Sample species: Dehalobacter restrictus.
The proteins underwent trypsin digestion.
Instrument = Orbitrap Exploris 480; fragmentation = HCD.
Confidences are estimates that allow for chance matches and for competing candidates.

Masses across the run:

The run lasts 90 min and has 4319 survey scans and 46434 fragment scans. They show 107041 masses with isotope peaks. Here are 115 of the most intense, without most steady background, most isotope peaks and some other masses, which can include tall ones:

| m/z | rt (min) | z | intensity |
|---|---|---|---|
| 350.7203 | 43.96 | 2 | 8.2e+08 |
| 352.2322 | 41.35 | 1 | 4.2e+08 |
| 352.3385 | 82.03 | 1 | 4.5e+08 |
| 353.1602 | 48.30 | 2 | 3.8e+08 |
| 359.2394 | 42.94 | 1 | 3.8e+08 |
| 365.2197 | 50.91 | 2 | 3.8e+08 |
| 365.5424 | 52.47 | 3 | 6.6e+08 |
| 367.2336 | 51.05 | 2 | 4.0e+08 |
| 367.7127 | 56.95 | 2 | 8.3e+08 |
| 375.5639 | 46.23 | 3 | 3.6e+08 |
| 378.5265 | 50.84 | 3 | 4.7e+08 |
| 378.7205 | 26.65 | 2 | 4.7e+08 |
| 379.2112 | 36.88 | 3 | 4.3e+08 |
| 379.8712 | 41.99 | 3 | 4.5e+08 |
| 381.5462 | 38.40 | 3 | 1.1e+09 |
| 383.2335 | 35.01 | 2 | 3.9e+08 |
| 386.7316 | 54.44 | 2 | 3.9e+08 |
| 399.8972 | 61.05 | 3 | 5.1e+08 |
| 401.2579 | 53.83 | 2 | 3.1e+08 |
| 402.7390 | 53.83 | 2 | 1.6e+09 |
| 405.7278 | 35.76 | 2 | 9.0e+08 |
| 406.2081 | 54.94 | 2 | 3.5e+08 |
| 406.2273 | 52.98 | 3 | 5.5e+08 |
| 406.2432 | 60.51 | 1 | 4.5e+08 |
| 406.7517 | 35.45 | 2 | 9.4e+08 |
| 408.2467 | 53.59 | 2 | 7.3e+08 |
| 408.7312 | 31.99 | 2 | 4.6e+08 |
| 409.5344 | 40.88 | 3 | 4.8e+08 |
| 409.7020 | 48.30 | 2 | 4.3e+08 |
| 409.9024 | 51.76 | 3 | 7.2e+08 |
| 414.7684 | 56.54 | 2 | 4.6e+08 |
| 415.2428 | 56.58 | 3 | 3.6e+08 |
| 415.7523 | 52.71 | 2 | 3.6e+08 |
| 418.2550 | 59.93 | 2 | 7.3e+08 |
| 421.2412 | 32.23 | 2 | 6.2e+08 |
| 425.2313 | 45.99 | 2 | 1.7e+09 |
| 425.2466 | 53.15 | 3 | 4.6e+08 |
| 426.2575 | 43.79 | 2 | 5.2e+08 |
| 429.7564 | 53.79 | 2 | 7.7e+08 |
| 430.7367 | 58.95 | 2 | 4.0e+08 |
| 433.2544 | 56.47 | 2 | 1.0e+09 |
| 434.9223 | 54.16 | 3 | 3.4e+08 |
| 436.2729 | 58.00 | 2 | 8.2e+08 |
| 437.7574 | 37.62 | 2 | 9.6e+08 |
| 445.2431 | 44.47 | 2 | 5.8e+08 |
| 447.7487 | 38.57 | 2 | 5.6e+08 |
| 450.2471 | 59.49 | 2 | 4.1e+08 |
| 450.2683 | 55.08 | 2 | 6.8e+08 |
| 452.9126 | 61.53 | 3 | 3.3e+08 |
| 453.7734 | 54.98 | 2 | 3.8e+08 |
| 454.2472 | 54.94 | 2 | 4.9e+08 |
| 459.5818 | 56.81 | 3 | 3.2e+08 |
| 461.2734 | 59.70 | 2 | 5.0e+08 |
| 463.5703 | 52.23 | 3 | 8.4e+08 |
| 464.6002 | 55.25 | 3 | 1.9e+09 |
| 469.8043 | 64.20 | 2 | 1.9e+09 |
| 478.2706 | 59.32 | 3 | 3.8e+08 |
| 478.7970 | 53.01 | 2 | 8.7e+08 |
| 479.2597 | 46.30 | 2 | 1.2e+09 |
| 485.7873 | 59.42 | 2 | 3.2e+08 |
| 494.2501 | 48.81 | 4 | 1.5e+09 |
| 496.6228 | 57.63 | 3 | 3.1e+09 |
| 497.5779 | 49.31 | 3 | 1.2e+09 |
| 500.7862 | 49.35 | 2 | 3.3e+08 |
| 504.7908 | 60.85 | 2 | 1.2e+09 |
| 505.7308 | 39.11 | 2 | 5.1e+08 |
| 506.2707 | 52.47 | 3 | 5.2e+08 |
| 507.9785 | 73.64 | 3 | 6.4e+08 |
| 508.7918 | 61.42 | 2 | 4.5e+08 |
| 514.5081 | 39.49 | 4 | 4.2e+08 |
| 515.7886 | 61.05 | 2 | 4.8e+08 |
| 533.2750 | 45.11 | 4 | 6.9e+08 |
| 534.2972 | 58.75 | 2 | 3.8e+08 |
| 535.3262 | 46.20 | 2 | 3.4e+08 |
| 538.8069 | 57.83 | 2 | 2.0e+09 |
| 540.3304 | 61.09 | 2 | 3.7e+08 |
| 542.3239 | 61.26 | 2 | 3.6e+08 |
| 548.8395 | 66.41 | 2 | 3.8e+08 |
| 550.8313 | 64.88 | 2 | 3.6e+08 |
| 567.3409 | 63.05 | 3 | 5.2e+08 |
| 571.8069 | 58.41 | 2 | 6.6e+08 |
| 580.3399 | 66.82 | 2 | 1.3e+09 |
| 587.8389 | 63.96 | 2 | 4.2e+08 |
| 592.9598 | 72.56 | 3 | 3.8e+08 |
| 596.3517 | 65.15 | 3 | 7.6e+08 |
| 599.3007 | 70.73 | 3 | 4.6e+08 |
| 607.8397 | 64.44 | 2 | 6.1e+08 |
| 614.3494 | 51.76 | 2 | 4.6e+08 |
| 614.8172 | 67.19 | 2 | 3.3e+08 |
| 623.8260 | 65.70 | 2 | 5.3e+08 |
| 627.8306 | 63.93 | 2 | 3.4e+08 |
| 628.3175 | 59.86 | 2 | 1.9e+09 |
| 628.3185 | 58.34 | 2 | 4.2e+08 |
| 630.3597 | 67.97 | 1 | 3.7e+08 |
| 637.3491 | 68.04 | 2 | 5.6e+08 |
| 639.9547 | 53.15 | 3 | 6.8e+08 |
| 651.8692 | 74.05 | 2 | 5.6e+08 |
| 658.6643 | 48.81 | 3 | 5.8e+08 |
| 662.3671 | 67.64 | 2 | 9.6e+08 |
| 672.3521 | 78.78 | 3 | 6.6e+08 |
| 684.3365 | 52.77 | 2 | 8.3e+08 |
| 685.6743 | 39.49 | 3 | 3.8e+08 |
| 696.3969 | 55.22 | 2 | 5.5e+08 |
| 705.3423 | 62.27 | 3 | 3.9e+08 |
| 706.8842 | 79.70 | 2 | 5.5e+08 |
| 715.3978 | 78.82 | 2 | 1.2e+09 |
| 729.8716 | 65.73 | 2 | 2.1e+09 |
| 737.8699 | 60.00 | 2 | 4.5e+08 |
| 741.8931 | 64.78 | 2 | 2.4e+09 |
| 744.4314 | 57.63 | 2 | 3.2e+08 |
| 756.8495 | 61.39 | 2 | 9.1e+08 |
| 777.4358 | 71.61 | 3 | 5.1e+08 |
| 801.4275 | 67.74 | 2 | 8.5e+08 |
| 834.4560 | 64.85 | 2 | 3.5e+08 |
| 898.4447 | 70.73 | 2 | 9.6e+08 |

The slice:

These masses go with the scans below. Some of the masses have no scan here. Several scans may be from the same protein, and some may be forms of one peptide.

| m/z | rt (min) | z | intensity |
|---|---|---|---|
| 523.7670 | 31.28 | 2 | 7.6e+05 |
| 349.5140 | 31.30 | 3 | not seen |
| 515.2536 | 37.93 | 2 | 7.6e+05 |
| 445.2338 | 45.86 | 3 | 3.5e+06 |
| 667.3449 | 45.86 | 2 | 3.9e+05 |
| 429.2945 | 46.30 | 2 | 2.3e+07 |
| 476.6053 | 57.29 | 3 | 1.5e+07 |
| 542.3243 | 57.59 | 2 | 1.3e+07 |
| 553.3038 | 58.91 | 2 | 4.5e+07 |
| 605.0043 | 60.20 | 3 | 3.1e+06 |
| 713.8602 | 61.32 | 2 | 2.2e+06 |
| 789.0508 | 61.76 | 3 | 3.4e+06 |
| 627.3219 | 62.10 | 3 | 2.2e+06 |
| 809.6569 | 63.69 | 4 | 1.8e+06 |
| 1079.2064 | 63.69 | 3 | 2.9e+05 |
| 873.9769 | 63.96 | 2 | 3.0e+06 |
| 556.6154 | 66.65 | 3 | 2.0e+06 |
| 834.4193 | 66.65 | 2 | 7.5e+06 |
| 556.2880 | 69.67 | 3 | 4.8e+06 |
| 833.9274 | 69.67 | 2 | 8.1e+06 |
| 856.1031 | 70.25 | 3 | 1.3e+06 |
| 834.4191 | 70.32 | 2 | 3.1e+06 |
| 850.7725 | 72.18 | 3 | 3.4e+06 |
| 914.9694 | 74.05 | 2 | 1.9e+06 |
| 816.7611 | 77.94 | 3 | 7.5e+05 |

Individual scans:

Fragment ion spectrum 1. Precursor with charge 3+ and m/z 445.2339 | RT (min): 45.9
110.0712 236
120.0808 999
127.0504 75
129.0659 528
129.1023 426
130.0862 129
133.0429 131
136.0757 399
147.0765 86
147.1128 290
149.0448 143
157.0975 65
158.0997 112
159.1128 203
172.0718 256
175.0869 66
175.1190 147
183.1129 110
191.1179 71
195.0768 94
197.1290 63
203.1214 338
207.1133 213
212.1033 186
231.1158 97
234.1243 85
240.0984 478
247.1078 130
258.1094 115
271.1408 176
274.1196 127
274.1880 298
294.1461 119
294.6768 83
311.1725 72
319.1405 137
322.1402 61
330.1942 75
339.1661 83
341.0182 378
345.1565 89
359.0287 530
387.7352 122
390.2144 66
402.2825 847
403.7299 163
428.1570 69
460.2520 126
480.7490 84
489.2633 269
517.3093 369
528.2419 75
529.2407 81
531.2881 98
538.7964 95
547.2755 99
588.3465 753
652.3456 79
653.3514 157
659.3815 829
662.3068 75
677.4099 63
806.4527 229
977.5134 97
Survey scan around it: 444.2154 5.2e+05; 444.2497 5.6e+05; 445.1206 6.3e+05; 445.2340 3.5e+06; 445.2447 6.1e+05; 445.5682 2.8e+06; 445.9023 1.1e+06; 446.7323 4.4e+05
Interpretation: EQVGNFAADVRK (prob. 0.99)
Protein: Large ribosomal subunit protein uL6 (rplF, A0A857DG94)
Labelled peaks: 147.1128 y1 | 402.2825 y3 | 517.3093 y4 | 588.3465 y5 | 294.6768 y5(2+) | 659.3815 y6 | 330.1942 y6(2+) | 806.4527 y7 | 403.7299 y7(2+) | 977.5134 y9 | 489.2633 y9(2+) | 538.7964 y10(2+) | 258.1094 b2 | 528.2419 b5 | 129.1023 y1-H2O | 130.0862 y1-NH3 | 480.7490 y9-NH3(2+) | 240.0984 b2-H2O | 339.1661 b3-H2O | 157.0975 internal VG | 172.0718 internal GN | 271.1408 internal VGN | 319.1405 internal GNF | 120.0808 F immonium

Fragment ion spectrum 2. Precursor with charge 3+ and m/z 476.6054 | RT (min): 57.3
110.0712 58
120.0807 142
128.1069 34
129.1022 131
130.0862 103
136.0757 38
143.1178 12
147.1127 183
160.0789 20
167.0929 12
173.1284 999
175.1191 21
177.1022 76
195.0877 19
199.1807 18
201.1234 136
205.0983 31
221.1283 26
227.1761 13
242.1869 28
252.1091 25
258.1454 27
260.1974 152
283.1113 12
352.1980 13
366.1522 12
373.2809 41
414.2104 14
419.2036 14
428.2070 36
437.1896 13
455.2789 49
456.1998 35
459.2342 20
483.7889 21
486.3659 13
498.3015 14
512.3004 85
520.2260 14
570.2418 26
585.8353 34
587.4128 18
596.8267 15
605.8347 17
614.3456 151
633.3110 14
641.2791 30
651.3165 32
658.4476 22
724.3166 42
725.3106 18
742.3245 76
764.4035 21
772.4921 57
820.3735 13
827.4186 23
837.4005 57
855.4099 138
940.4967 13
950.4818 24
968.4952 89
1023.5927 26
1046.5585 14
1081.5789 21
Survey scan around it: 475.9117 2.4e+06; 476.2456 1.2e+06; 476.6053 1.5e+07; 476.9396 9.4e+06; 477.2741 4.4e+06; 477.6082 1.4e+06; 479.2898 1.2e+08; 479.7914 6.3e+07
Interpretation: SLGFGGHNATIILK (prob. 0.99)
Protein: 3-oxoacyl-[acyl-carrier-protein] synthase 2 (fabF, A0A857DKU7)
Labelled peaks: 147.1127 y1 | 260.1974 y2 | 373.2809 y3 | 486.3659 y4 | 587.4128 y5 | 658.4476 y6 | 772.4921 y7 | 455.2789 y8(2+) | 483.7889 y9(2+) | 1023.5927 y10 | 512.3004 y10(2+) | 585.8353 y11(2+) | 614.3456 y12(2+) | 201.1234 b2 | 258.1454 b3 | 129.1022 y1-H2O | 130.0862 y1-NH3 | 242.1869 y2-H2O | 605.8347 y12-NH3(2+) | 173.1284 a2 | 167.0929 internal GH-CO | 177.1022 internal GF-CO | 195.0877 internal GH | 199.1807 internal II-CO | 205.0983 internal GF | 227.1761 internal II | 252.1091 internal HN | 366.1522 internal GGHN | 110.0712 H immonium | 120.0807 F immonium

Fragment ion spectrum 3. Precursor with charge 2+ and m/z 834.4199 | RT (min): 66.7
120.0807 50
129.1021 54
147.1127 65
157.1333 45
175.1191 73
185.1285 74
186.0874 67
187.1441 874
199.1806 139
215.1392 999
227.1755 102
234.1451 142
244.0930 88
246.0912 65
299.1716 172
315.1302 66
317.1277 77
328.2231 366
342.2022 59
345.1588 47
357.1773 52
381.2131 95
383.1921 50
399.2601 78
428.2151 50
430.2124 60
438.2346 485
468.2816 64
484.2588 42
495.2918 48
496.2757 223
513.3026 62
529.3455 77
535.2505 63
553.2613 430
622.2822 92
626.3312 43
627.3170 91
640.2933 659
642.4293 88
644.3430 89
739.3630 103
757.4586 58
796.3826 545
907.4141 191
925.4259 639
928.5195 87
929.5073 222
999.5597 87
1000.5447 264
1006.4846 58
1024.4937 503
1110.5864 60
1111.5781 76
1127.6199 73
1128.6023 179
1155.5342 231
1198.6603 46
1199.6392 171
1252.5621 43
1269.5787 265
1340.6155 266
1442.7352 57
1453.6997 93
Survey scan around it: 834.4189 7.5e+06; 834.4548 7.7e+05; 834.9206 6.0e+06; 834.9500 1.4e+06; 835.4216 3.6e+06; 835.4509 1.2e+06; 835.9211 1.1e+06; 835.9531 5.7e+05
Interpretation: TLLANMVEGVSN(+0.98)GFSK (prob. 0.99)
Protein: Large ribosomal subunit protein uL6 (rplF, A0A857DG94)
Labelled peaks: 147.1127 y1 | 234.1451 y2 | 381.2131 y3 | 438.2346 y4 | 553.2613 y5 | 640.2933 y6 | 739.3630 y7 | 796.3826 y8 | 925.4259 y9 | 1024.4937 y10 | 1155.5342 y11 | 1269.5787 y12 | 1340.6155 y13 | 1453.6997 y14 | 215.1392 b2 | 328.2231 b3 | 399.2601 b4 | 513.3026 b5 | 644.3430 b6 | 129.1021 y1-H2O | 535.2505 y5-H2O | 622.2822 y6-H2O | 907.4141 y9-H2O | 1006.4846 y10-H2O | 1252.5621 y12-NH3 | 495.2918 b5-H2O | 496.2757 b5-NH3 | 626.3312 b6-H2O | 627.3170 b6-NH3 | 187.1441 a2 | 157.1333 internal LA-CO | 185.1285 internal LA | 186.0874 internal AN | 199.1806 internal LL-CO | 227.1755 internal LL | 246.0912 internal NM | 299.1716 internal LAN | 317.1277 internal ANM | 345.1588 internal NMV | 430.2124 internal LANM | 120.0807 F immonium

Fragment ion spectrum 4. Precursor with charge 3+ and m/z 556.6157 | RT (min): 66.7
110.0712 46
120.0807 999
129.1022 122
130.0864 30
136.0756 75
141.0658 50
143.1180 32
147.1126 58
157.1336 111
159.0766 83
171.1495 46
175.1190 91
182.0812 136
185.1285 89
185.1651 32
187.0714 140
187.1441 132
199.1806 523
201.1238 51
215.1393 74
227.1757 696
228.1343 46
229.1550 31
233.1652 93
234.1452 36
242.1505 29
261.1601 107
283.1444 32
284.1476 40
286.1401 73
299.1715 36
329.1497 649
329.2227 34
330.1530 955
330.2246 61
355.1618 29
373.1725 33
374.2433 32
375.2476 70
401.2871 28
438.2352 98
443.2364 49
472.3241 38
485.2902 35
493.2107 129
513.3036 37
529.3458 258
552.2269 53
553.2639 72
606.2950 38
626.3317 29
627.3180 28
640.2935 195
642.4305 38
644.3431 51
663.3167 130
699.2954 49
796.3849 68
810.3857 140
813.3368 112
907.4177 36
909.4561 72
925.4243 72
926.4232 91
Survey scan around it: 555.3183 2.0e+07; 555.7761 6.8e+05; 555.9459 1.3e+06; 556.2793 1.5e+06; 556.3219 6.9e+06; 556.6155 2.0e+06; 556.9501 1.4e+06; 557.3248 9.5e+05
The same neutral mass as scan 3, at another charge and at about the same time. Recurring here: scan 3's b6, y1, y2, y4, y5, y6, y8 and y9.
Interpretation: TLLANMVEGVSN(+0.98)GFSK (prob. 0.99)
Protein: Large ribosomal subunit protein uL6 (rplF, A0A857DG94)
Labelled peaks: 147.1126 y1 | 234.1452 y2 | 438.2352 y4 | 553.2639 y5 | 640.2935 y6 | 796.3849 y8 | 925.4243 y9 | 215.1393 b2 | 513.3036 b5 | 644.3431 b6 | 129.1022 y1-H2O | 130.0864 y1-NH3 | 907.4177 y9-H2O | 626.3317 b6-H2O | 627.3180 b6-NH3 | 187.1441 a2 | 286.1401 internal VEG | 299.1715 internal LAN | 373.1725 internal EGVS | 120.0807 F immonium

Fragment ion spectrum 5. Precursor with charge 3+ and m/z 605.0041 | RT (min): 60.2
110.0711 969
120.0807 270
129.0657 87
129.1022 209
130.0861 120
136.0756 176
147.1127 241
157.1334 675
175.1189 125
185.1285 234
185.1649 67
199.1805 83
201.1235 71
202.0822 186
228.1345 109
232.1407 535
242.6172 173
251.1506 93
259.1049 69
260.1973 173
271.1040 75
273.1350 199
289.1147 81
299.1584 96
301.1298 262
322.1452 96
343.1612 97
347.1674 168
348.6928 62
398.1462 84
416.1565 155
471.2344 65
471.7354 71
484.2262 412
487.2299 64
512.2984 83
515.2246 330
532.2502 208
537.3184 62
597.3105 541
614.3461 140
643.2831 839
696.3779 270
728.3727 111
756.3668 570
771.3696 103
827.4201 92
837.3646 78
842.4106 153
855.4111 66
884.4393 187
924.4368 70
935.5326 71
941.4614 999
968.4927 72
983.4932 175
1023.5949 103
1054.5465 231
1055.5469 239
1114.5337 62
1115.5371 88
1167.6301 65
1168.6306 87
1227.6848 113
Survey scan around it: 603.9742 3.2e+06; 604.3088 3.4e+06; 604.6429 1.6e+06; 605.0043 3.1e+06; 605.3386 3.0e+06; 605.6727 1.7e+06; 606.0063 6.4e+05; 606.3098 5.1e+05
Against scan 2, this peptide measures about 385.20 Da heavier. The peaks in common include that scan's y1, y2, y10, y10(2+) and y12(2+).
Interpretation: ALSNSLGFGGHNATIILK (prob. 0.85)
Protein: 3-oxoacyl-[acyl-carrier-protein] synthase 2 (fabF, A0A857DKU7)
Labelled peaks: 147.1127 y1 | 260.1973 y2 | 1023.5949 y10 | 512.2984 y10(2+) | 1227.6848 y12 | 614.3461 y12(2+) | 185.1285 b2 | 129.1022 y1-H2O | 130.0861 y1-NH3 | 157.1334 a2 | 271.1040 internal SNS-H2O | 289.1147 internal SNS | 110.0711 H immonium | 120.0807 F immonium

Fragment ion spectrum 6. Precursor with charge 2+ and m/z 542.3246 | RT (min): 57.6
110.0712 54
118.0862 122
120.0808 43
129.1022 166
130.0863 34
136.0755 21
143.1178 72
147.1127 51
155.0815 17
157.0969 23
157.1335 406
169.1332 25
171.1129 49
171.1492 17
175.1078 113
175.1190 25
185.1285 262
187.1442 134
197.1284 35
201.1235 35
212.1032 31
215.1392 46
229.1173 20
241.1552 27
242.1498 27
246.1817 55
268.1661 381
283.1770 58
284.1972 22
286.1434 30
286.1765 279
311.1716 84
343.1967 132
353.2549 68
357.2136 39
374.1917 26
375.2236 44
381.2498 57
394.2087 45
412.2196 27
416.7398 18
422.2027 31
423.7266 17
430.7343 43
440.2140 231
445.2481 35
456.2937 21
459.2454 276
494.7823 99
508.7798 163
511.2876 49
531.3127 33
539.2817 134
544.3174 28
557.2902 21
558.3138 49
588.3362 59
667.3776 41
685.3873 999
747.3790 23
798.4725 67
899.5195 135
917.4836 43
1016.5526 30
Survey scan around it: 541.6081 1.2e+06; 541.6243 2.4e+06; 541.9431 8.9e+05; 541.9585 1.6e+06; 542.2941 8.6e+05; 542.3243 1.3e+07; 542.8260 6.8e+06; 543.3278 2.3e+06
Interpretation: AITIPGGVEVK (prob. 0.99)
Protein: Large ribosomal subunit protein uL6 (rplF, A0A857DG94)
Labelled peaks: 147.1127 y1 | 246.1817 y2 | 375.2236 y3 | 531.3127 y5 | 588.3362 y6 | 685.3873 y7 | 343.1967 y7(2+) | 798.4725 y8 | 899.5195 y9 | 185.1285 b2 | 286.1765 b3 | 129.1022 y1-H2O | 130.0863 y1-NH3 | 357.2136 y3-H2O | 667.3776 y7-H2O | 268.1661 b3-H2O | 381.2498 b4-H2O | 157.1335 a2 | 155.0815 internal PG | 157.0969 internal GV | 187.1442 internal IT-CO | 197.1284 internal IT-H2O | 201.1235 internal VE-CO | 212.1032 internal PGG | 215.1392 internal IT | 229.1173 internal VE | 311.1716 internal PGGV | 440.2140 internal PGGVE | 539.2817 internal PGGVEV

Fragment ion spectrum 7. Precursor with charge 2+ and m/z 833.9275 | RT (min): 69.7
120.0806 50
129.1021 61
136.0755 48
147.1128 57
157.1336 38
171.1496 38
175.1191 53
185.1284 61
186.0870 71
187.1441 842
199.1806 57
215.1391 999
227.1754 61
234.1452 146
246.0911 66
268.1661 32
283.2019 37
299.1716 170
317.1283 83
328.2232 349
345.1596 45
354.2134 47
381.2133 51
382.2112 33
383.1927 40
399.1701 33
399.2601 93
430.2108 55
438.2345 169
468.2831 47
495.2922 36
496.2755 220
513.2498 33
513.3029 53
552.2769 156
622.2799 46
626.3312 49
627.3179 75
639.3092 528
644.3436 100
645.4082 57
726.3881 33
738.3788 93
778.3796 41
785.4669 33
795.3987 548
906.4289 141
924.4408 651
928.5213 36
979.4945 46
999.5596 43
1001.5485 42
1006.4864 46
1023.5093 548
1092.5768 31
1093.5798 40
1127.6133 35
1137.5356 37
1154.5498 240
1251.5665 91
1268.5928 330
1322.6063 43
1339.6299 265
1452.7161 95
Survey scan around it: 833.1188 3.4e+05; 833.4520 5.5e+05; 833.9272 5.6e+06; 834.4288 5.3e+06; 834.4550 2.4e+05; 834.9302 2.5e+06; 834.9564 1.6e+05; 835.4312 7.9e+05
Against scan 3, the neutral mass is about 0.98 Da lighter. Recurring here: scan 3's b3, b4, b5, b6, y1, y2, y3 and y4. Moved by the same mass: scan 3's y5 to 552.2769, y6 to 639.3092, y7 to 738.3788, y8 to 795.3987, y9 to 924.4408.
Interpretation: TLLANMVEGVSNGFSK (prob. 0.99)
Protein: Large ribosomal subunit protein uL6 (rplF, A0A857DG94)
Labelled peaks: 147.1128 y1 | 234.1452 y2 | 381.2133 y3 | 438.2345 y4 | 552.2769 y5 | 639.3092 y6 | 738.3788 y7 | 795.3987 y8 | 924.4408 y9 | 1023.5093 y10 | 1154.5498 y11 | 1268.5928 y12 | 1339.6299 y13 | 1452.7161 y14 | 215.1391 b2 | 328.2232 b3 | 399.2601 b4 | 513.3029 b5 | 644.3436 b6 | 129.1021 y1-H2O | 622.2799 y6-NH3 | 778.3796 y8-NH3 | 906.4289 y9-H2O | 1006.4864 y10-NH3 | 1251.5665 y12-NH3 | 1322.6063 y13-NH3 | 495.2922 b5-H2O | 496.2755 b5-NH3 | 626.3312 b6-H2O | 627.3179 b6-NH3 | 726.3881 b7-NH3 | 187.1441 a2 | 157.1336 internal LA-CO | 185.1284 internal LA | 186.0870 internal AN | 199.1806 internal LL-CO | 227.1754 internal LL | 246.0911 internal NM | 299.1716 internal LAN | 317.1283 internal ANM | 345.1596 internal NMV | 430.2108 internal LANM | 120.0806 F immonium

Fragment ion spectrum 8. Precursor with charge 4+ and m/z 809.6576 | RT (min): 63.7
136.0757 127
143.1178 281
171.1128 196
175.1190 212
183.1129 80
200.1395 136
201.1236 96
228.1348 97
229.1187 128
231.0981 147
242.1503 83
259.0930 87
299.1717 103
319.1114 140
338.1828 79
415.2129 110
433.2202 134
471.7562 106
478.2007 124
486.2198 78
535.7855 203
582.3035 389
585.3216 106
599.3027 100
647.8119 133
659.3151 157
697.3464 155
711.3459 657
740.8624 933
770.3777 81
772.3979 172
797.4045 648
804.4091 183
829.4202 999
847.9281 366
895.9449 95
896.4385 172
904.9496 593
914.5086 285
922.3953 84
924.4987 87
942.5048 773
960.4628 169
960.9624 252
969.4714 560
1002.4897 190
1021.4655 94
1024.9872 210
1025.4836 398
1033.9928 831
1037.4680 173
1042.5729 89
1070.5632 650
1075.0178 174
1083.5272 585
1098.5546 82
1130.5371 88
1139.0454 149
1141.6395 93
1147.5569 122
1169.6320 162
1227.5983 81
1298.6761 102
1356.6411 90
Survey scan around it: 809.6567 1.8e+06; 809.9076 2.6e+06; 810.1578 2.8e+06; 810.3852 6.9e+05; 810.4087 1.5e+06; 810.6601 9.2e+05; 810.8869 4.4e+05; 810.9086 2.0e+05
Interpretation: EFRPEIGIQVEENTISVTRPNDEPFYR (prob. 0.99)
Protein: Large ribosomal subunit protein uL6 (rplF, A0A857DG94)
Labelled peaks: 175.1190 y1 | 338.1828 y2 | 582.3035 y4 | 711.3459 y5 | 1037.4680 y8 | 647.8119 y10(2+) | 697.3464 y11(2+) | 740.8624 y12(2+) | 797.4045 y13(2+) | 847.9281 y14(2+) | 904.9496 y15(2+) | 969.4714 y16(2+) | 1033.9928 y17(2+) | 1083.5272 y18(2+) | 1147.5569 y19(2+) | 433.2202 b3 | 659.3151 b5 | 772.3979 b6 | 829.4202 b7 | 415.2129 b7(2+) | 942.5048 b8 | 471.7562 b8(2+) | 1070.5632 b9 | 535.7855 b9(2+) | 1169.6320 b10 | 585.3216 b10(2+) | 1298.6761 b11 | 895.9449 y15-H2O(2+) | 896.4385 y15-NH3(2+) | 960.4628 y16-H2O(2+) | 960.9624 y16-NH3(2+) | 1024.9872 y17-H2O(2+) | 1025.4836 y17-NH3(2+) | 1075.0178 y18-NH3(2+) | 1139.0454 y19-NH3(2+) | 924.4987 b8-H2O | 914.5086 a8 | 1042.5729 a9 | 1141.6395 a10 | 143.1178 internal IG-CO | 171.1128 internal IG | 183.1129 internal IS-H2O | 200.1395 internal QV-CO | 201.1236 internal IS | 228.1348 internal QV | 229.1187 internal VE | 231.0981 internal EE-CO | 242.1503 internal IQ | 259.0930 internal EE | 299.1717 internal GIQ | 486.2198 internal QVEE | 136.0757 Y immonium

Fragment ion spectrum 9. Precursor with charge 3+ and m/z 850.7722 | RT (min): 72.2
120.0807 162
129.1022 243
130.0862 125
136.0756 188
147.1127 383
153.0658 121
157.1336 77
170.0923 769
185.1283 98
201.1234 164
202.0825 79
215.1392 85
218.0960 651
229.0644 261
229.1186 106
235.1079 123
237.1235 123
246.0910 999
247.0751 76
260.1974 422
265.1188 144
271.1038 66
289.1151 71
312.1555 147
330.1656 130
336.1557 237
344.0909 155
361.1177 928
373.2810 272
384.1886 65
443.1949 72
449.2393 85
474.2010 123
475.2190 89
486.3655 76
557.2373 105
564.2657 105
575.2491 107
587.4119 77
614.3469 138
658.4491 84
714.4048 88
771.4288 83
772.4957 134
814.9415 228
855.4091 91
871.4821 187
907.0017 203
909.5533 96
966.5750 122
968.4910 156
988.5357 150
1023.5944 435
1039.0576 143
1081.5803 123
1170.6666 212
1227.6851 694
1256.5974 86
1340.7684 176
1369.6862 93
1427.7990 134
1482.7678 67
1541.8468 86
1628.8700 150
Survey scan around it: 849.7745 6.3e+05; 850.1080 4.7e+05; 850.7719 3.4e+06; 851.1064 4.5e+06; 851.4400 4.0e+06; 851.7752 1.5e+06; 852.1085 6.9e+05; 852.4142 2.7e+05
Against scan 5, this peptide measures about 737.30 Da heavier. Shared peaks include that scan's y1, y2, y10, y12 and y12(2+).
Interpretation: NMDLTYALSNSLGFGGHNATIILK (prob. 0.99)
Protein: 3-oxoacyl-[acyl-carrier-protein] synthase 2 (fabF, A0A857DKU7)
Labelled peaks: 147.1127 y1 | 260.1974 y2 | 373.2810 y3 | 486.3655 y4 | 587.4119 y5 | 658.4491 y6 | 772.4957 y7 | 909.5533 y8 | 966.5750 y9 | 1023.5944 y10 | 1170.6666 y11 | 1227.6851 y12 | 614.3469 y12(2+) | 1340.7684 y13 | 1427.7990 y14 | 714.4048 y14(2+) | 1541.8468 y15 | 771.4288 y15(2+) | 1628.8700 y16 | 814.9415 y16(2+) | 871.4821 y17(2+) | 907.0017 y18(2+) | 988.5357 y19(2+) | 1039.0576 y20(2+) | 246.0910 b2 | 361.1177 b3 | 474.2010 b4 | 575.2491 b5 | 129.1022 y1-H2O | 130.0862 y1-NH3 | 229.0644 b2-NH3 | 344.0909 b3-NH3 | 557.2373 b5-H2O | 218.0960 a2 | 157.1336 internal AL-CO | 185.1283 internal AL | 201.1234 internal LS | 202.0825 internal SN | 215.1392 internal LT | 229.1186 internal DL | 235.1079 internal YA | 237.1235 internal TY-CO | 247.0751 internal MD | 265.1188 internal TY | 271.1038 internal SNS-H2O | 289.1151 internal SNS | 312.1555 internal DLT-H2O | 330.1656 internal DLT | 336.1557 internal TYA | 449.2393 internal LTYA | 120.0807 F immonium | 136.0756 Y immonium

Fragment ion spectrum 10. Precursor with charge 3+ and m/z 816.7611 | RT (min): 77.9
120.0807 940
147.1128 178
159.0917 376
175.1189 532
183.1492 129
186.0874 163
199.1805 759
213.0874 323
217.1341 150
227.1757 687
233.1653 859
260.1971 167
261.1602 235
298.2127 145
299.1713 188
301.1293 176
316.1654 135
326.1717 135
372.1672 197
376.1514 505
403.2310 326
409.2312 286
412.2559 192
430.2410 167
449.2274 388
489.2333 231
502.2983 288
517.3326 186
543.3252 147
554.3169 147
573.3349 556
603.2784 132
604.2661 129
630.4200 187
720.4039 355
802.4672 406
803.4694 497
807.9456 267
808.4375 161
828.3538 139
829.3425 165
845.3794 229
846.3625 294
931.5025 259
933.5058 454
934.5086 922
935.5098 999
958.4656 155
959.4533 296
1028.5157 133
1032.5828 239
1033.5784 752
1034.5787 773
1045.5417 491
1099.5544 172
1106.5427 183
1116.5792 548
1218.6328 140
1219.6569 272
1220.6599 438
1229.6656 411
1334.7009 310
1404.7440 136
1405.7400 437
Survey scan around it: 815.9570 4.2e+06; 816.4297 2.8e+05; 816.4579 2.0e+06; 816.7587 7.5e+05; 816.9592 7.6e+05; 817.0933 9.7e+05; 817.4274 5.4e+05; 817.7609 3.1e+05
Interpretation: unknown
Part of the spectrum fits: LLANWVMGDLSGLLK, charge 2, m/z 815.46; its peaks: 147.1128 y1 | 227.1757 b2 | 260.1971 y2 | 298.2127 b3 | 412.2559 b4 | 517.3326 y5 | 630.4200 y6 | 802.4672 y8 | 933.5058 y9 | 1032.5828 y10

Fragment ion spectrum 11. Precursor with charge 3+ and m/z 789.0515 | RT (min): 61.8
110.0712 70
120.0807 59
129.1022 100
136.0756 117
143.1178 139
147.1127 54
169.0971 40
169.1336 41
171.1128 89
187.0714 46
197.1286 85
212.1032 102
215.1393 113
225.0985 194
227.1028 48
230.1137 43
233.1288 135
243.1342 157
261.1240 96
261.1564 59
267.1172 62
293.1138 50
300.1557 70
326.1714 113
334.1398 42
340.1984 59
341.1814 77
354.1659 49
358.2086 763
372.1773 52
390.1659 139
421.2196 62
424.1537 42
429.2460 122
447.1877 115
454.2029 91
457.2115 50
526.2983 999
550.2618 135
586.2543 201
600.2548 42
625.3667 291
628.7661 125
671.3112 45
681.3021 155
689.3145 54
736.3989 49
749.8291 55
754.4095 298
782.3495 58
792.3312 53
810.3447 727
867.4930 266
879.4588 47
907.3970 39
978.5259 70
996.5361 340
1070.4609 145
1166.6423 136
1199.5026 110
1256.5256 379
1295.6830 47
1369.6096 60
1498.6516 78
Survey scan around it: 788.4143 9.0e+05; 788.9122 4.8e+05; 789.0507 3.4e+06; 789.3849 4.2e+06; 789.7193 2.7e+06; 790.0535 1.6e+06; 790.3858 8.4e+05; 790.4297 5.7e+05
Interpretation: SHPVEMEPYEGIEIEVPAPNK (prob. 0.99)
Protein: Large ribosomal subunit protein uL6 (rplF, A0A857DG94)
Labelled peaks: 147.1127 y1 | 261.1564 y2 | 358.2086 y3 | 429.2460 y4 | 526.2983 y5 | 625.3667 y6 | 754.4095 y7 | 867.4930 y8 | 996.5361 y9 | 1166.6423 y11 | 1295.6830 y12 | 225.0985 b2 | 421.2196 b4 | 550.2618 b5 | 681.3021 b6 | 810.3447 b7 | 907.3970 b8 | 454.2029 b8(2+) | 1070.4609 b9 | 1199.5026 b10 | 600.2548 b10(2+) | 1256.5256 b11 | 628.7661 b11(2+) | 1369.6096 b12 | 1498.6516 b13 | 749.8291 b13(2+) | 129.1022 y1-H2O | 340.1984 y3-H2O | 341.1814 y3-NH3 | 736.3989 y7-H2O | 978.5259 y9-H2O | 792.3312 b7-H2O | 782.3495 a7 | 143.1178 internal GI-CO | 169.0971 internal PA | 169.1336 internal PV-CO | 171.1128 internal GI | 187.0714 internal EG | 197.1286 internal PV | 212.1032 internal PN | 215.1393 internal IE-CO | 227.1028 internal EP | 233.1288 internal PY-CO | 243.1342 internal IE | 261.1240 internal PY | 293.1138 internal YE | 300.1557 internal EGI | 326.1714 internal PVE | 354.1659 internal EIE-H2O | 372.1773 internal EIE | 390.1659 internal EPY | 447.1877 internal PYEG | 457.2115 internal PVEM | 586.2543 internal PVEME | 689.3145 internal PYEGIE | 110.0712 H immonium | 136.0756 Y immonium

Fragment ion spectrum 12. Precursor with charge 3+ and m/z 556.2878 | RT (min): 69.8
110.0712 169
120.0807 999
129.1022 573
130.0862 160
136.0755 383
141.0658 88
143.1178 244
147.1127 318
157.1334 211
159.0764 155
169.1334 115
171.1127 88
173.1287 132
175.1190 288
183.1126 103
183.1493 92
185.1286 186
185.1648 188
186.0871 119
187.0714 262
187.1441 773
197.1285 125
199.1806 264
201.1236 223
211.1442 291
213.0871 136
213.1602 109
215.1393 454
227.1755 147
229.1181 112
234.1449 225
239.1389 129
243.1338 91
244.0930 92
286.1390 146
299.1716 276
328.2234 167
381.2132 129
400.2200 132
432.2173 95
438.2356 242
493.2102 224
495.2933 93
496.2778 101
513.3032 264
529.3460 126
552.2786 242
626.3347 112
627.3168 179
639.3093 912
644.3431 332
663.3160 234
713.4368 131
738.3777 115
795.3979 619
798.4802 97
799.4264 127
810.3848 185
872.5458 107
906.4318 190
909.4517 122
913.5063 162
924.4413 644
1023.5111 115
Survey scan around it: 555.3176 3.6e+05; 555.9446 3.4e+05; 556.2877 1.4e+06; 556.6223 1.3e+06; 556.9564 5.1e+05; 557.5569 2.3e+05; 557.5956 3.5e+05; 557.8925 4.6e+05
The same neutral mass as scan 7, in a different charge state and at about the same time. The peaks in common include scan 7's y3, y4, y5, y6, y7, y8, y9 and y10.
Interpretation: TLLANMVEGVSNGFSK (prob. 0.99)
Protein: Large ribosomal subunit protein uL6 (rplF, A0A857DG94)
Labelled peaks: 147.1127 y1 | 234.1449 y2 | 381.2132 y3 | 438.2356 y4 | 552.2786 y5 | 639.3093 y6 | 738.3777 y7 | 795.3979 y8 | 924.4413 y9 | 1023.5111 y10 | 215.1393 b2 | 328.2234 b3 | 513.3032 b5 | 644.3431 b6 | 129.1022 y1-H2O | 130.0862 y1-NH3 | 906.4318 y9-H2O | 197.1285 b2-H2O | 495.2933 b5-H2O | 496.2778 b5-NH3 | 626.3347 b6-H2O | 627.3168 b6-NH3 | 187.1441 a2 | 157.1334 internal LA-CO | 159.0764 internal EG-CO | 185.1286 internal LA | 186.0871 internal AN | 187.0714 internal EG | 199.1806 internal LL-CO | 201.1236 internal VE-CO | 227.1755 internal LL | 229.1181 internal VE | 286.1390 internal VEG | 299.1716 internal LAN | 120.0807 F immonium

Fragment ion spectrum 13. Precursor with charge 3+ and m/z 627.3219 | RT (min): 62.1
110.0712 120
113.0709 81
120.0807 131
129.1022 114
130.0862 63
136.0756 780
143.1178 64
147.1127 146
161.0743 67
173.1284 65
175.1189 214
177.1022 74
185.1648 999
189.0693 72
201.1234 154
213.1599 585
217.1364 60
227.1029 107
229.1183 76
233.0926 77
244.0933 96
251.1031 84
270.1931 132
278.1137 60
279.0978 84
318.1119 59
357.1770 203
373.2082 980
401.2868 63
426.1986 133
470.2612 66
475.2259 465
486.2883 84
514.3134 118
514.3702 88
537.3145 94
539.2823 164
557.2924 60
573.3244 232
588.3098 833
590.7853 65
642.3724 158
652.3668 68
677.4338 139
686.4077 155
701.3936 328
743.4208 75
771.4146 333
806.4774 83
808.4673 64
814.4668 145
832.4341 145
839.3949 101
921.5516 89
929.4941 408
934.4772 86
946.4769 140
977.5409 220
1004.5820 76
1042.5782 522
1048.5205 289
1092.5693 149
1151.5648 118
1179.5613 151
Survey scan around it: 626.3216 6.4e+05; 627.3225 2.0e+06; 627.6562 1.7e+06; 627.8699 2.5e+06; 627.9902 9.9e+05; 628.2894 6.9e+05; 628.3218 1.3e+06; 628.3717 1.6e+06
Interpretation: RIPFQEYNMILGNER (prob. 0.99)
Protein: Uncharacterized protein (GQ588_09490, A0A857DK65)
Labelled peaks: 175.1189 y1 | 475.2259 y4 | 588.3098 y5 | 701.3936 y6 | 832.4341 y7 | 946.4769 y8 | 270.1931 b2 | 514.3134 b4 | 642.3724 b5 | 771.4146 b6 | 934.4772 b7 | 1048.5205 b8 | 1179.5613 b9 | 743.4208 a6 | 1151.5648 a9 | 120.0807 F immonium | 136.0756 Y immonium
Further peaks fit a co-eluting peptide: LVIDQISIPEK, charge 2, m/z 627.87; its peaks: 147.1127 y1 | 213.1599 b2 | 373.2082 y3 | 486.2883 y4 | 573.3244 y5 | 686.4077 y6 | 814.4668 y7 | 929.4941 y8 | 1042.5782 y9

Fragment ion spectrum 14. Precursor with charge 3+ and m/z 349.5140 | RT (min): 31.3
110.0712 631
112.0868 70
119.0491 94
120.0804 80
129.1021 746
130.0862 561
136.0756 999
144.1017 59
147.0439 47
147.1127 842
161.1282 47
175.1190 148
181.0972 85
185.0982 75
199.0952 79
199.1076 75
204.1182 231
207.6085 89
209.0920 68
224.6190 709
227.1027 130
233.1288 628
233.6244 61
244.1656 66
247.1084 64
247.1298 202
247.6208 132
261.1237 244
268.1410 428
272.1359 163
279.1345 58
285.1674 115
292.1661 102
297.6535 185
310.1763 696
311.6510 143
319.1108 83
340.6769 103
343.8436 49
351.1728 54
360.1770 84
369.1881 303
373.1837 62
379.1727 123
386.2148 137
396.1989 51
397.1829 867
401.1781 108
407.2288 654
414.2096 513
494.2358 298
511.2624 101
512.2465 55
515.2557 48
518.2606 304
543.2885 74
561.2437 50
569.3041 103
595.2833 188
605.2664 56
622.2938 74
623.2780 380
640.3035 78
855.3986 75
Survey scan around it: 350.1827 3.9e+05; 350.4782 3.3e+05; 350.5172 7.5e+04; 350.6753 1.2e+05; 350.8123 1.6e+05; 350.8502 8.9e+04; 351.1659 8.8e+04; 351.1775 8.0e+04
Interpretation: QREPEPYK (prob. 0.99)
Protein: Large ribosomal subunit protein uL6 (rplF, A0A857DG94)
Labelled peaks: 147.1127 y1 | 310.1763 y2 | 407.2288 y3 | 204.1182 y3(2+) | 285.1674 b2 | 414.2096 b3 | 207.6085 b3(2+) | 511.2624 b4 | 640.3035 b5 | 129.1021 y1-H2O | 130.0862 y1-NH3 | 292.1661 y2-H2O | 518.2606 y4-H2O | 268.1410 b2-NH3 | 396.1989 b3-H2O | 397.1829 b3-NH3 | 199.0952 b3-NH3(2+) | 494.2358 b4-NH3 | 247.1298 b4-H2O(2+) | 247.6208 b4-NH3(2+) | 622.2938 b5-H2O | 623.2780 b5-NH3 | 311.6510 b5-H2O(2+) | 360.1770 b6-H2O(2+) | 386.2148 a3 | 199.1076 internal EP-CO | 209.0920 internal EP-H2O | 227.1027 internal EP | 233.1288 internal PY-CO | 261.1237 internal PY | 512.2465 internal REPE | 112.0868 R-NH3 immonium | 136.0756 Y immonium

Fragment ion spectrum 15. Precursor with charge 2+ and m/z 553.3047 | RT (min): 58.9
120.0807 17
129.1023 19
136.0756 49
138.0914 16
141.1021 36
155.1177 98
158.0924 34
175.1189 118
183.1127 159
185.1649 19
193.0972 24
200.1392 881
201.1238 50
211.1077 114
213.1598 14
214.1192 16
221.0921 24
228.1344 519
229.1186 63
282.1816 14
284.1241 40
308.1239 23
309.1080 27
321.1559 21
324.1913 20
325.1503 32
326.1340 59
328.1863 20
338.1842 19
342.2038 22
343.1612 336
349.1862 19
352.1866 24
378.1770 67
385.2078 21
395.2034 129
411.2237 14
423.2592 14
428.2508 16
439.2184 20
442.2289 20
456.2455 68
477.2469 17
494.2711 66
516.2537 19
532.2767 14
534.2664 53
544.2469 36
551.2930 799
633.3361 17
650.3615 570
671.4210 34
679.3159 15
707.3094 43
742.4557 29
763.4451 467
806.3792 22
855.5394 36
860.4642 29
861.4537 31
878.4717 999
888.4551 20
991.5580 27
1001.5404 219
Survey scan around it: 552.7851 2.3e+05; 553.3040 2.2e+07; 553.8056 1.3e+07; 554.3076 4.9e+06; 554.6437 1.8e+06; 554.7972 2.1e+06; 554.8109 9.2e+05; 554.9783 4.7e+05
Interpretation: NLDLVGVGYR (prob. 0.99)
Protein: Large ribosomal subunit protein uL6 (rplF, A0A857DG94)
Labelled peaks: 175.1189 y1 | 338.1842 y2 | 395.2034 y3 | 494.2711 y4 | 551.2930 y5 | 650.3615 y6 | 763.4451 y7 | 878.4717 y8 | 991.5580 y9 | 228.1344 b2 | 343.1612 b3 | 456.2455 b4 | 158.0924 y1-NH3 | 321.1559 y2-NH3 | 378.1770 y3-NH3 | 477.2469 y4-NH3 | 534.2664 y5-NH3 | 633.3361 y6-NH3 | 860.4642 y8-H2O | 861.4537 y8-NH3 | 211.1077 b2-NH3 | 325.1503 b3-H2O | 326.1340 b3-NH3 | 439.2184 b4-NH3 | 200.1392 a2 | 428.2508 a4 | 185.1649 internal LV-CO | 193.0972 internal GY-CO | 201.1238 internal LD-CO | 213.1598 internal LV | 214.1192 internal GVG | 221.0921 internal GY | 229.1186 internal LD | 328.1863 internal DLV | 342.2038 internal LDL | 385.2078 internal DLVG | 136.0756 Y immonium

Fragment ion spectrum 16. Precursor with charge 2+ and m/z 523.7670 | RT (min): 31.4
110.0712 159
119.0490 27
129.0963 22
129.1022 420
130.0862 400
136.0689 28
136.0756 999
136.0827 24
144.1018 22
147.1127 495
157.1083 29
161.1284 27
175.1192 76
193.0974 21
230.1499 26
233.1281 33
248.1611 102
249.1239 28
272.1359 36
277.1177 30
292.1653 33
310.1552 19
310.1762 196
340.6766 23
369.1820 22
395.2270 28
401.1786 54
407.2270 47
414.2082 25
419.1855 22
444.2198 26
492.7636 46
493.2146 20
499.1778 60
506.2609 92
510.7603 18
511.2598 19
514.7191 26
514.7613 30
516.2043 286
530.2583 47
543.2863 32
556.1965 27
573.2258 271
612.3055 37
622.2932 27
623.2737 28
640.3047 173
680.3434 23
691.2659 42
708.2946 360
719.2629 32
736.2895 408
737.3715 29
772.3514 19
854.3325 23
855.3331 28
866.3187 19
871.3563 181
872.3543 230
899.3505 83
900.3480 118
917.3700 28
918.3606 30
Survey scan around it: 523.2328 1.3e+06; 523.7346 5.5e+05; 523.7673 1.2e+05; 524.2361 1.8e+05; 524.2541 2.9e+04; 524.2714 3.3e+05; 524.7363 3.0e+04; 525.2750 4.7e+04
The same neutral mass as scan 14, in a different charge state and at about the same time. Recurring here: that scan's b3, b4, b5, y1, y2 and y3.
Interpretation: QREPEPYK (prob. 0.98)
Protein: Large ribosomal subunit protein uL6 (rplF, A0A857DG94)
Labelled peaks: 147.1127 y1 | 310.1762 y2 | 407.2270 y3 | 414.2082 b3 | 511.2598 b4 | 640.3047 b5 | 369.1820 b6(2+) | 129.1022 y1-H2O | 130.0862 y1-NH3 | 292.1653 y2-H2O | 622.2932 b5-H2O | 623.2737 b5-NH3 | 612.3055 a5 | 514.7613 precursor-H2O(2+) | 136.0756 Y immonium

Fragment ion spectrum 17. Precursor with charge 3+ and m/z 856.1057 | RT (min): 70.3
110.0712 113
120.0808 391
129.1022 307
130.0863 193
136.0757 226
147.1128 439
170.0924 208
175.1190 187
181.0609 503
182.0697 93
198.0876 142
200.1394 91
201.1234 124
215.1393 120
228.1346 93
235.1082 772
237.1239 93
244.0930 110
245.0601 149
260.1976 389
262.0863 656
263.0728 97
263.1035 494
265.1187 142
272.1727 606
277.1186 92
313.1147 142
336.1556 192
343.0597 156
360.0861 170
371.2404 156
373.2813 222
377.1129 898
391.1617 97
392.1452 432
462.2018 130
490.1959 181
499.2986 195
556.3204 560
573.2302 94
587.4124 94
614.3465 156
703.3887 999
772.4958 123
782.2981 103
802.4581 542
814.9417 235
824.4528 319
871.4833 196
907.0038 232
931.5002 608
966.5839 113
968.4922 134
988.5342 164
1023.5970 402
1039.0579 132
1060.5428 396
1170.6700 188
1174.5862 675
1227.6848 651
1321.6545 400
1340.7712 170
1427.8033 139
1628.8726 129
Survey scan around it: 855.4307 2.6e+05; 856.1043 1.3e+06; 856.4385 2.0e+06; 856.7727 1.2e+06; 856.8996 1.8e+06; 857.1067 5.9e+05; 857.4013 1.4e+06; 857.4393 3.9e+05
Against scan 9, the neutral mass is about 16.00 Da heavier. Recurring here: that scan's y13, y14, y16, y16(2+), y17(2+), y18(2+), y19(2+) and y20(2+). Shifted by that mass: scan 9's b2 to 262.0863, b3 to 377.1129, b4 to 490.1959.
Interpretation: NM(+15.99)DLTYALSNSLGFGGHNATIILK (prob. 0.99)
Protein: 3-oxoacyl-[acyl-carrier-protein] synthase 2 (fabF, A0A857DKU7)
Labelled peaks: 147.1128 y1 | 260.1976 y2 | 373.2813 y3 | 587.4124 y5 | 772.4958 y7 | 1023.5970 y10 | 1170.6700 y11 | 1227.6848 y12 | 614.3465 y12(2+) | 1340.7712 y13 | 1427.8033 y14 | 1628.8726 y16 | 814.9417 y16(2+) | 871.4833 y17(2+) | 907.0038 y18(2+) | 988.5342 y19(2+) | 1039.0579 y20(2+) | 262.0863 b2 | 377.1129 b3 | 490.1959 b4 | 129.1022 y1-H2O | 130.0863 y1-NH3 | 198.0876 b2-CH4SO | 245.0601 b2-NH3 | 313.1147 b3-CH4SO | 360.0861 b3-NH3 | 573.2302 b5-H2O | 462.2018 a4 | 201.1234 internal LS | 215.1393 internal LT | 235.1082 internal YA | 237.1239 internal TY-CO | 265.1187 internal TY | 336.1556 internal TYA | 110.0712 H immonium | 120.0808 F immonium | 136.0757 Y immonium
Further peaks fit a co-eluting peptide: DFEFNEEVFGGAVPR, charge 2, m/z 856.90; its peaks: 175.1190 y1 | 263.1035 b2 | 272.1727 y2 | 371.2404 y3 | 392.1452 b3 | 499.2986 y5 | 556.3204 y6 | 703.3887 y7 | 782.2981 b6 | 802.4581 y8 | 931.5002 y9 | 1060.5428 y10 | 1174.5862 y11 | 1321.6545 y12

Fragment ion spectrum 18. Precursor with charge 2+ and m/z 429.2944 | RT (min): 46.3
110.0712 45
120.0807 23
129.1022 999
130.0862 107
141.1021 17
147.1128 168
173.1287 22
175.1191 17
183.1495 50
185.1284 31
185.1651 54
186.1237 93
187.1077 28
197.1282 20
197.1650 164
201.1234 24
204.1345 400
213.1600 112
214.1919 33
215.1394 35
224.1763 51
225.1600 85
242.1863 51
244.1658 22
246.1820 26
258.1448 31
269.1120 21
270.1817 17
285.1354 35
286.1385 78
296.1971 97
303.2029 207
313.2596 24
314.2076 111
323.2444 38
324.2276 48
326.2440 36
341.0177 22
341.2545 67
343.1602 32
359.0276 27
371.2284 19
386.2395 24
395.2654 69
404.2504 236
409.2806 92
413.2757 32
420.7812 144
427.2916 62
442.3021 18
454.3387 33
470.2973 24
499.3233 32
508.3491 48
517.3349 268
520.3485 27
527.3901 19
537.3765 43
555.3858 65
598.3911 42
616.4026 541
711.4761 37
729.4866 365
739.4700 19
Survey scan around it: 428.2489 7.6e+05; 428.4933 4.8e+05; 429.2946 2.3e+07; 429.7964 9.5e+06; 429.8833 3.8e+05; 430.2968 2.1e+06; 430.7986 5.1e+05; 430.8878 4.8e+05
Interpretation: KLVLTVGK (prob. 0.99)
Protein: Large ribosomal subunit protein uL6 (rplF, A0A857DG94)
Labelled peaks: 147.1128 y1 | 204.1345 y2 | 303.2029 y3 | 404.2504 y4 | 517.3349 y5 | 616.4026 y6 | 729.4866 y7 | 242.1863 b2 | 341.2545 b3 | 454.3387 b4 | 555.3858 b5 | 711.4761 b7 | 129.1022 y1-H2O | 130.0862 y1-NH3 | 186.1237 y2-H2O | 187.1077 y2-NH3 | 386.2395 y4-H2O | 499.3233 y5-H2O | 598.3911 y6-H2O | 224.1763 b2-H2O | 225.1600 b2-NH3 | 323.2444 b3-H2O | 324.2276 b3-NH3 | 537.3765 b5-H2O | 214.1919 a2 | 313.2596 a3 | 527.3901 a5 | 420.7812 precursor-NH3(2+) | 173.1287 internal TV-CO | 185.1651 internal LV-CO | 197.1282 internal LT-H2O | 201.1234 internal TV | 213.1600 internal LV | 215.1394 internal LT | 258.1448 internal TVG | 296.1971 internal VLT-H2O | 314.2076 internal VLT | 326.2440 internal LVL | 371.2284 internal LTVG | 413.2757 internal VLTV | 427.2916 internal LVLT

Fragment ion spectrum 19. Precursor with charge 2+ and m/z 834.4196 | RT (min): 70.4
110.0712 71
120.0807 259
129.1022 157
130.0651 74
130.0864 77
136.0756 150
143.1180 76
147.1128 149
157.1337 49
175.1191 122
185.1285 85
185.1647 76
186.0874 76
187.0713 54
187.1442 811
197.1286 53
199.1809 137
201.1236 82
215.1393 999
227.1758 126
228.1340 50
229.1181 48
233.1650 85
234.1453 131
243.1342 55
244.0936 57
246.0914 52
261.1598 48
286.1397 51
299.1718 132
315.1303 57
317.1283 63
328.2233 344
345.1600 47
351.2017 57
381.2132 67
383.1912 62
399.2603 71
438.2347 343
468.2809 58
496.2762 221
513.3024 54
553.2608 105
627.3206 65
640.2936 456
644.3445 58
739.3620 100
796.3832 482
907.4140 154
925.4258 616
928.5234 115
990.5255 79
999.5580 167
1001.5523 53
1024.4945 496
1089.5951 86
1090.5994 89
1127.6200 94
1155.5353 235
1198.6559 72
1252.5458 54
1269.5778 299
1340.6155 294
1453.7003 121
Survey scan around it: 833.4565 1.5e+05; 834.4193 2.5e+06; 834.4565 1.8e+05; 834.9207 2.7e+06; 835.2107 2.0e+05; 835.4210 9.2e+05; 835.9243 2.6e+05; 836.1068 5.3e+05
The same precursor as scan 3, but 4 min later. The peaks in common include scan 3's y7, y8, y9, y10, y11, y12, y13 and y14.
Interpretation: TLLANMVEGVSN(+0.98)GFSK (prob. 0.99)
Protein: Large ribosomal subunit protein uL6 (rplF, A0A857DG94)
Labelled peaks: 147.1128 y1 | 234.1453 y2 | 381.2132 y3 | 438.2347 y4 | 553.2608 y5 | 640.2936 y6 | 739.3620 y7 | 796.3832 y8 | 925.4258 y9 | 1024.4945 y10 | 1155.5353 y11 | 1269.5778 y12 | 1340.6155 y13 | 1453.7003 y14 | 215.1393 b2 | 328.2233 b3 | 399.2603 b4 | 513.3024 b5 | 644.3445 b6 | 129.1022 y1-H2O | 130.0864 y1-NH3 | 907.4140 y9-H2O | 1252.5458 y12-NH3 | 197.1286 b2-H2O | 496.2762 b5-NH3 | 627.3206 b6-NH3 | 187.1442 a2 | 157.1337 internal LA-CO | 185.1285 internal LA | 186.0874 internal AN | 187.0713 internal EG | 199.1809 internal LL-CO | 201.1236 internal VE-CO | 227.1758 internal LL | 229.1181 internal VE | 246.0914 internal NM | 286.1397 internal VEG | 299.1718 internal LAN | 317.1283 internal ANM | 345.1600 internal NMV | 120.0807 F immonium

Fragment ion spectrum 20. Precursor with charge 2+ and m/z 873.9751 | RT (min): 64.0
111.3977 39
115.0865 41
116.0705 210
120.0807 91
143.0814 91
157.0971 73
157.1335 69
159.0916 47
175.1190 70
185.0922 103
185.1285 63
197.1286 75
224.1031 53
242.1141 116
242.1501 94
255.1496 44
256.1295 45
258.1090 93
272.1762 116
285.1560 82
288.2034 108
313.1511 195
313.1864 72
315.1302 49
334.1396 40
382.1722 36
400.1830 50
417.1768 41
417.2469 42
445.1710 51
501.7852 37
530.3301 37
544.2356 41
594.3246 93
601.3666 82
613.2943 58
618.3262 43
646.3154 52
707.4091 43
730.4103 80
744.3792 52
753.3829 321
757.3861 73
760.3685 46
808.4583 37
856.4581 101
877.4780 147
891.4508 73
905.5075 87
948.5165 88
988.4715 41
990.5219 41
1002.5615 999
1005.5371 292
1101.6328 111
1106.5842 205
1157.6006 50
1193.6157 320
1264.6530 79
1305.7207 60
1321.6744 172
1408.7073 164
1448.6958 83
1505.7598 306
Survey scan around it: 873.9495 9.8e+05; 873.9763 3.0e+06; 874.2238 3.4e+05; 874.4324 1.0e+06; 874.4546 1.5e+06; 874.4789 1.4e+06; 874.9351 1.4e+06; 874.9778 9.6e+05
Interpretation: ALQEGFVPPTIGYQVK (prob. 0.99)
Protein: 3-oxoacyl-[acyl-carrier-protein] synthase 2 (fabF, A0A857DKU7)
Labelled peaks: 594.3246 y5 | 707.4091 y6 | 808.4583 y7 | 905.5075 y8 | 1002.5615 y9 | 501.7852 y9(2+) | 1101.6328 y10 | 1305.7207 y12 | 185.1285 b2 | 313.1864 b3 | 646.3154 b6 | 1193.6157 b12-NH3 | 157.1335 a2 | 618.3262 a6 | 315.1302 internal QEG | 334.1396 internal EGF | 120.0807 F immonium

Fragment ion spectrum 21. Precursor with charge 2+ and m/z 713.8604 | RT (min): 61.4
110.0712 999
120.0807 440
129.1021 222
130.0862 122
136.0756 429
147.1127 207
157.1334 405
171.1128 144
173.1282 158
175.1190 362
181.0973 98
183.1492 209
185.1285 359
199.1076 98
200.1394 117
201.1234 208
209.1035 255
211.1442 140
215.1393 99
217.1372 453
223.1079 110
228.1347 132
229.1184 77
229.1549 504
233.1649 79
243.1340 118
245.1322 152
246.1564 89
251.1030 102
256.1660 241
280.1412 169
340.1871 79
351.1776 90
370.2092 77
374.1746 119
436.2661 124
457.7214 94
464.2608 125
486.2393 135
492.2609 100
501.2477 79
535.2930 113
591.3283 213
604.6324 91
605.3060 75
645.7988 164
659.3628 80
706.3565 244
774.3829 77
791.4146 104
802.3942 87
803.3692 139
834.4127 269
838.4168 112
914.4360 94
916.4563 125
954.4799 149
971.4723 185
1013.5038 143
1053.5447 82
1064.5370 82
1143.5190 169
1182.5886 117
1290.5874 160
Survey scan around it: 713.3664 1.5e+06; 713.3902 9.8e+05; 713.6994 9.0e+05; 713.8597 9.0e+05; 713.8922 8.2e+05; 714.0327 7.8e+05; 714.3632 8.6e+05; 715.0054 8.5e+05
Interpretation: MIEVYSVESELK (prob. 0.99)
Protein: Uncharacterized protein (GQ588_09490, A0A857DK65)
Labelled peaks: 147.1127 y1 | 791.4146 y7 | 954.4799 y8 | 1053.5447 y9 | 1182.5886 y10 | 245.1322 b2 | 374.1746 b3 | 129.1021 y1-H2O | 130.0862 y1-NH3 | 774.3829 y7-NH3 | 217.1372 a2 | 136.0756 Y immonium
Further peaks fit a co-eluting peptide: ALAAHALSIFGDHQDVMSVR, charge 3, m/z 713.37; its peaks: 175.1190 y1 | 185.1285 b2 | 256.1660 b3 | 464.2608 b5 | 492.2609 y4 | 591.3283 y5 | 706.3565 y6 | 834.4127 y7 | 971.4723 y8 | 1143.5190 y10 | 1290.5874 y11

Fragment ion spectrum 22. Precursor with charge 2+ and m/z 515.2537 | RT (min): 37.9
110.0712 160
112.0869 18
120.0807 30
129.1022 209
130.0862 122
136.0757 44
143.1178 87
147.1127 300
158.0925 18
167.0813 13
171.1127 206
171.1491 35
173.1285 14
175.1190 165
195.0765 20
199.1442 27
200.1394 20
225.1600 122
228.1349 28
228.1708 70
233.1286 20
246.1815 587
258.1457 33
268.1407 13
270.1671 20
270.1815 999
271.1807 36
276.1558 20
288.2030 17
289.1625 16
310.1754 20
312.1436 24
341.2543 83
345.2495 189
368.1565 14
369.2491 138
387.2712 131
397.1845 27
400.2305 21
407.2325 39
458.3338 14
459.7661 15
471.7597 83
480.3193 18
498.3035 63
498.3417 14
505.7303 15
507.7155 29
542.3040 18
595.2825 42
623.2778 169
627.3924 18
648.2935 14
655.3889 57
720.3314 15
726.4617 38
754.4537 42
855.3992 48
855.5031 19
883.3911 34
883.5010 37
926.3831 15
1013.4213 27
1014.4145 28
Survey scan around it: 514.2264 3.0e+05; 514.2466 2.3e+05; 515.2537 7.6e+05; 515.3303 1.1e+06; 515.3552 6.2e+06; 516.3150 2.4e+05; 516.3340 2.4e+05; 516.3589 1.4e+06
Compared with scan 16, the neutral mass is about 17.03 Da lighter. Shared peaks include that scan's y1, y2 and y3. Moved by the same mass: scan 16's b3 to 397.1845, b5 to 623.2778.
Interpretation: (-17.03)-QREPEPYK (prob. 0.98)
Protein: Large ribosomal subunit protein uL6 (rplF, A0A857DG94)
Labelled peaks: 147.1127 y1 | 310.1754 y2 | 407.2325 y3 | 268.1407 b2 | 397.1845 b3 | 623.2778 b5 | 312.1436 b5(2+) | 720.3314 b6 | 883.3911 b7 | 129.1022 y1-H2O | 130.0862 y1-NH3 | 595.2825 a5 | 855.3992 a7 | 112.0869 R-NH3 immonium | 136.0757 Y immonium
Further peaks fit a co-eluting peptide: VAGYHSDYTEENR, charge 3, m/z 514.23; its peaks: 171.1127 b2 | 175.1190 y1 | 228.1349 b3 | 289.1625 y2 | 648.2935 y5 | 926.3831 y7 | 1013.4213 y8

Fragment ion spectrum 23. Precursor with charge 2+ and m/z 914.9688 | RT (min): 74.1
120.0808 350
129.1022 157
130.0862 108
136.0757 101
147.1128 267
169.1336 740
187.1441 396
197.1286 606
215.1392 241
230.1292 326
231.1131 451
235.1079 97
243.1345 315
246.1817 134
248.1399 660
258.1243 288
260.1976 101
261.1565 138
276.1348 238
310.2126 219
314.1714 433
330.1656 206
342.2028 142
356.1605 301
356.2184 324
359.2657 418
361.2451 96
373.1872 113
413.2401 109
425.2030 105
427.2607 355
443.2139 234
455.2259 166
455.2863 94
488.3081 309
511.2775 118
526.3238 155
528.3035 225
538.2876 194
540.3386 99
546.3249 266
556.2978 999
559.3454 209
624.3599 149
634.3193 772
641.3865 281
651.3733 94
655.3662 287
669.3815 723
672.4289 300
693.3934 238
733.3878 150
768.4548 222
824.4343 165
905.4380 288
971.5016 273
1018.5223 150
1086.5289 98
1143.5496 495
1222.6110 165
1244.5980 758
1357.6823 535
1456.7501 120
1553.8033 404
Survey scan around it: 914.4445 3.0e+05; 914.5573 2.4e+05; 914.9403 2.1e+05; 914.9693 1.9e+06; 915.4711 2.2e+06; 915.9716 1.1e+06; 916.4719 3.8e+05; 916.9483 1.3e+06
Interpretation: QFPVLTGDFMFGQTLK (prob. 0.99)
Protein: Uncharacterized protein (GQ588_09490, A0A857DK65)
Labelled peaks: 147.1128 y1 | 260.1976 y2 | 361.2451 y3 | 546.3249 y5 | 693.3934 y6 | 824.4343 y7 | 971.5016 y8 | 1086.5289 y9 | 1143.5496 y10 | 1244.5980 y11 | 1357.6823 y12 | 1456.7501 y13 | 1553.8033 y14 | 276.1348 b2 | 373.1872 b3 | 129.1022 y1-H2O | 130.0862 y1-NH3 | 258.1243 b2-H2O | 356.1605 b3-NH3 | 455.2259 b4-NH3 | 248.1399 a2 | 310.2126 internal PVL | 120.0808 F immonium

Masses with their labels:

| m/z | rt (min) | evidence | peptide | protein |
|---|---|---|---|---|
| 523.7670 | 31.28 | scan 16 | QREPEPYK | rplF |
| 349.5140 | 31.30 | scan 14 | QREPEPYK | rplF |
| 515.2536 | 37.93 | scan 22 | (-17.03)-QREPEPYK | rplF |
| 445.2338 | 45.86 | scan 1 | EQVGNFAADVRK | rplF |
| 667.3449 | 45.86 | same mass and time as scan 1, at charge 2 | EQVGNFAADVRK | rplF |
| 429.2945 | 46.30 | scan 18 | KLVLTVGK | rplF |
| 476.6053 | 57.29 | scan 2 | SLGFGGHNATIILK | fabF |
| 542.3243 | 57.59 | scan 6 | AITIPGGVEVK | rplF |
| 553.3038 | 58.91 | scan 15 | NLDLVGVGYR | rplF |
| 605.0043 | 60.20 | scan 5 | ALSNSLGFGGHNATIILK | fabF |
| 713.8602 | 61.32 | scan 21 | MIEVYSVESELK | Uncharacterized protein (A0A857DK65) |
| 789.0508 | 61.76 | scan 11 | SHPVEMEPYEGIEIEVPAPNK | rplF |
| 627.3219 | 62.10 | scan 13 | RIPFQEYNMILGNER | Uncharacterized protein (A0A857DK65) |
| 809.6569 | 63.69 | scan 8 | EFRPEIGIQVEENTISVTRPNDEPFYR | rplF |
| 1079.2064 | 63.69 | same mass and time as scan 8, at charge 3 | EFRPEIGIQVEENTISVTRPNDEPFYR | rplF |
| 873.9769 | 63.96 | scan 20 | ALQEGFVPPTIGYQVK | fabF |
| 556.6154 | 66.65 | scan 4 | TLLANMVEGVSN(+0.98)GFSK | rplF |
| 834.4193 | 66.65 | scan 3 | TLLANMVEGVSN(+0.98)GFSK | rplF |
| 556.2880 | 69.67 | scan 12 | TLLANMVEGVSNGFSK | rplF |
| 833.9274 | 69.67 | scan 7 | TLLANMVEGVSNGFSK | rplF |
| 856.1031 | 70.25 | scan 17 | NM(+15.99)DLTYALSNSLGFGGHNATIILK | fabF |
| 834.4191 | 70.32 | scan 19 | TLLANMVEGVSN(+0.98)GFSK | rplF |
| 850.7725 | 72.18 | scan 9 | NMDLTYALSNSLGFGGHNATIILK | fabF |
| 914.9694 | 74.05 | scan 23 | QFPVLTGDFMFGQTLK | Uncharacterized protein (A0A857DK65) |
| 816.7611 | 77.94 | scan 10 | no label | - |

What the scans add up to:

- Scans 1, 3, 4, 6, 7, 8, 11, 12, 14, 15, 16, 18, 19 and 22: 8 peptides of Large ribosomal subunit protein uL6 (rplF, A0A857DG94). These scans cover residues 8-18, 36-62, 70-95, 102-130 and 139-158 of its 180 residues.
- Scans 2, 5, 9, 17 and 20: 4 peptides of 3-oxoacyl-[acyl-carrier-protein] synthase 2 (fabF, A0A857DKU7). These scans cover residues 355-370 and 385-408 of its 413 residues.
- Scans 13, 21 and 23: 3 peptides of Uncharacterized protein (GQ588_09490, A0A857DK65). These scans cover residues 1-12, 94-109 and 144-158 of its 252 residues.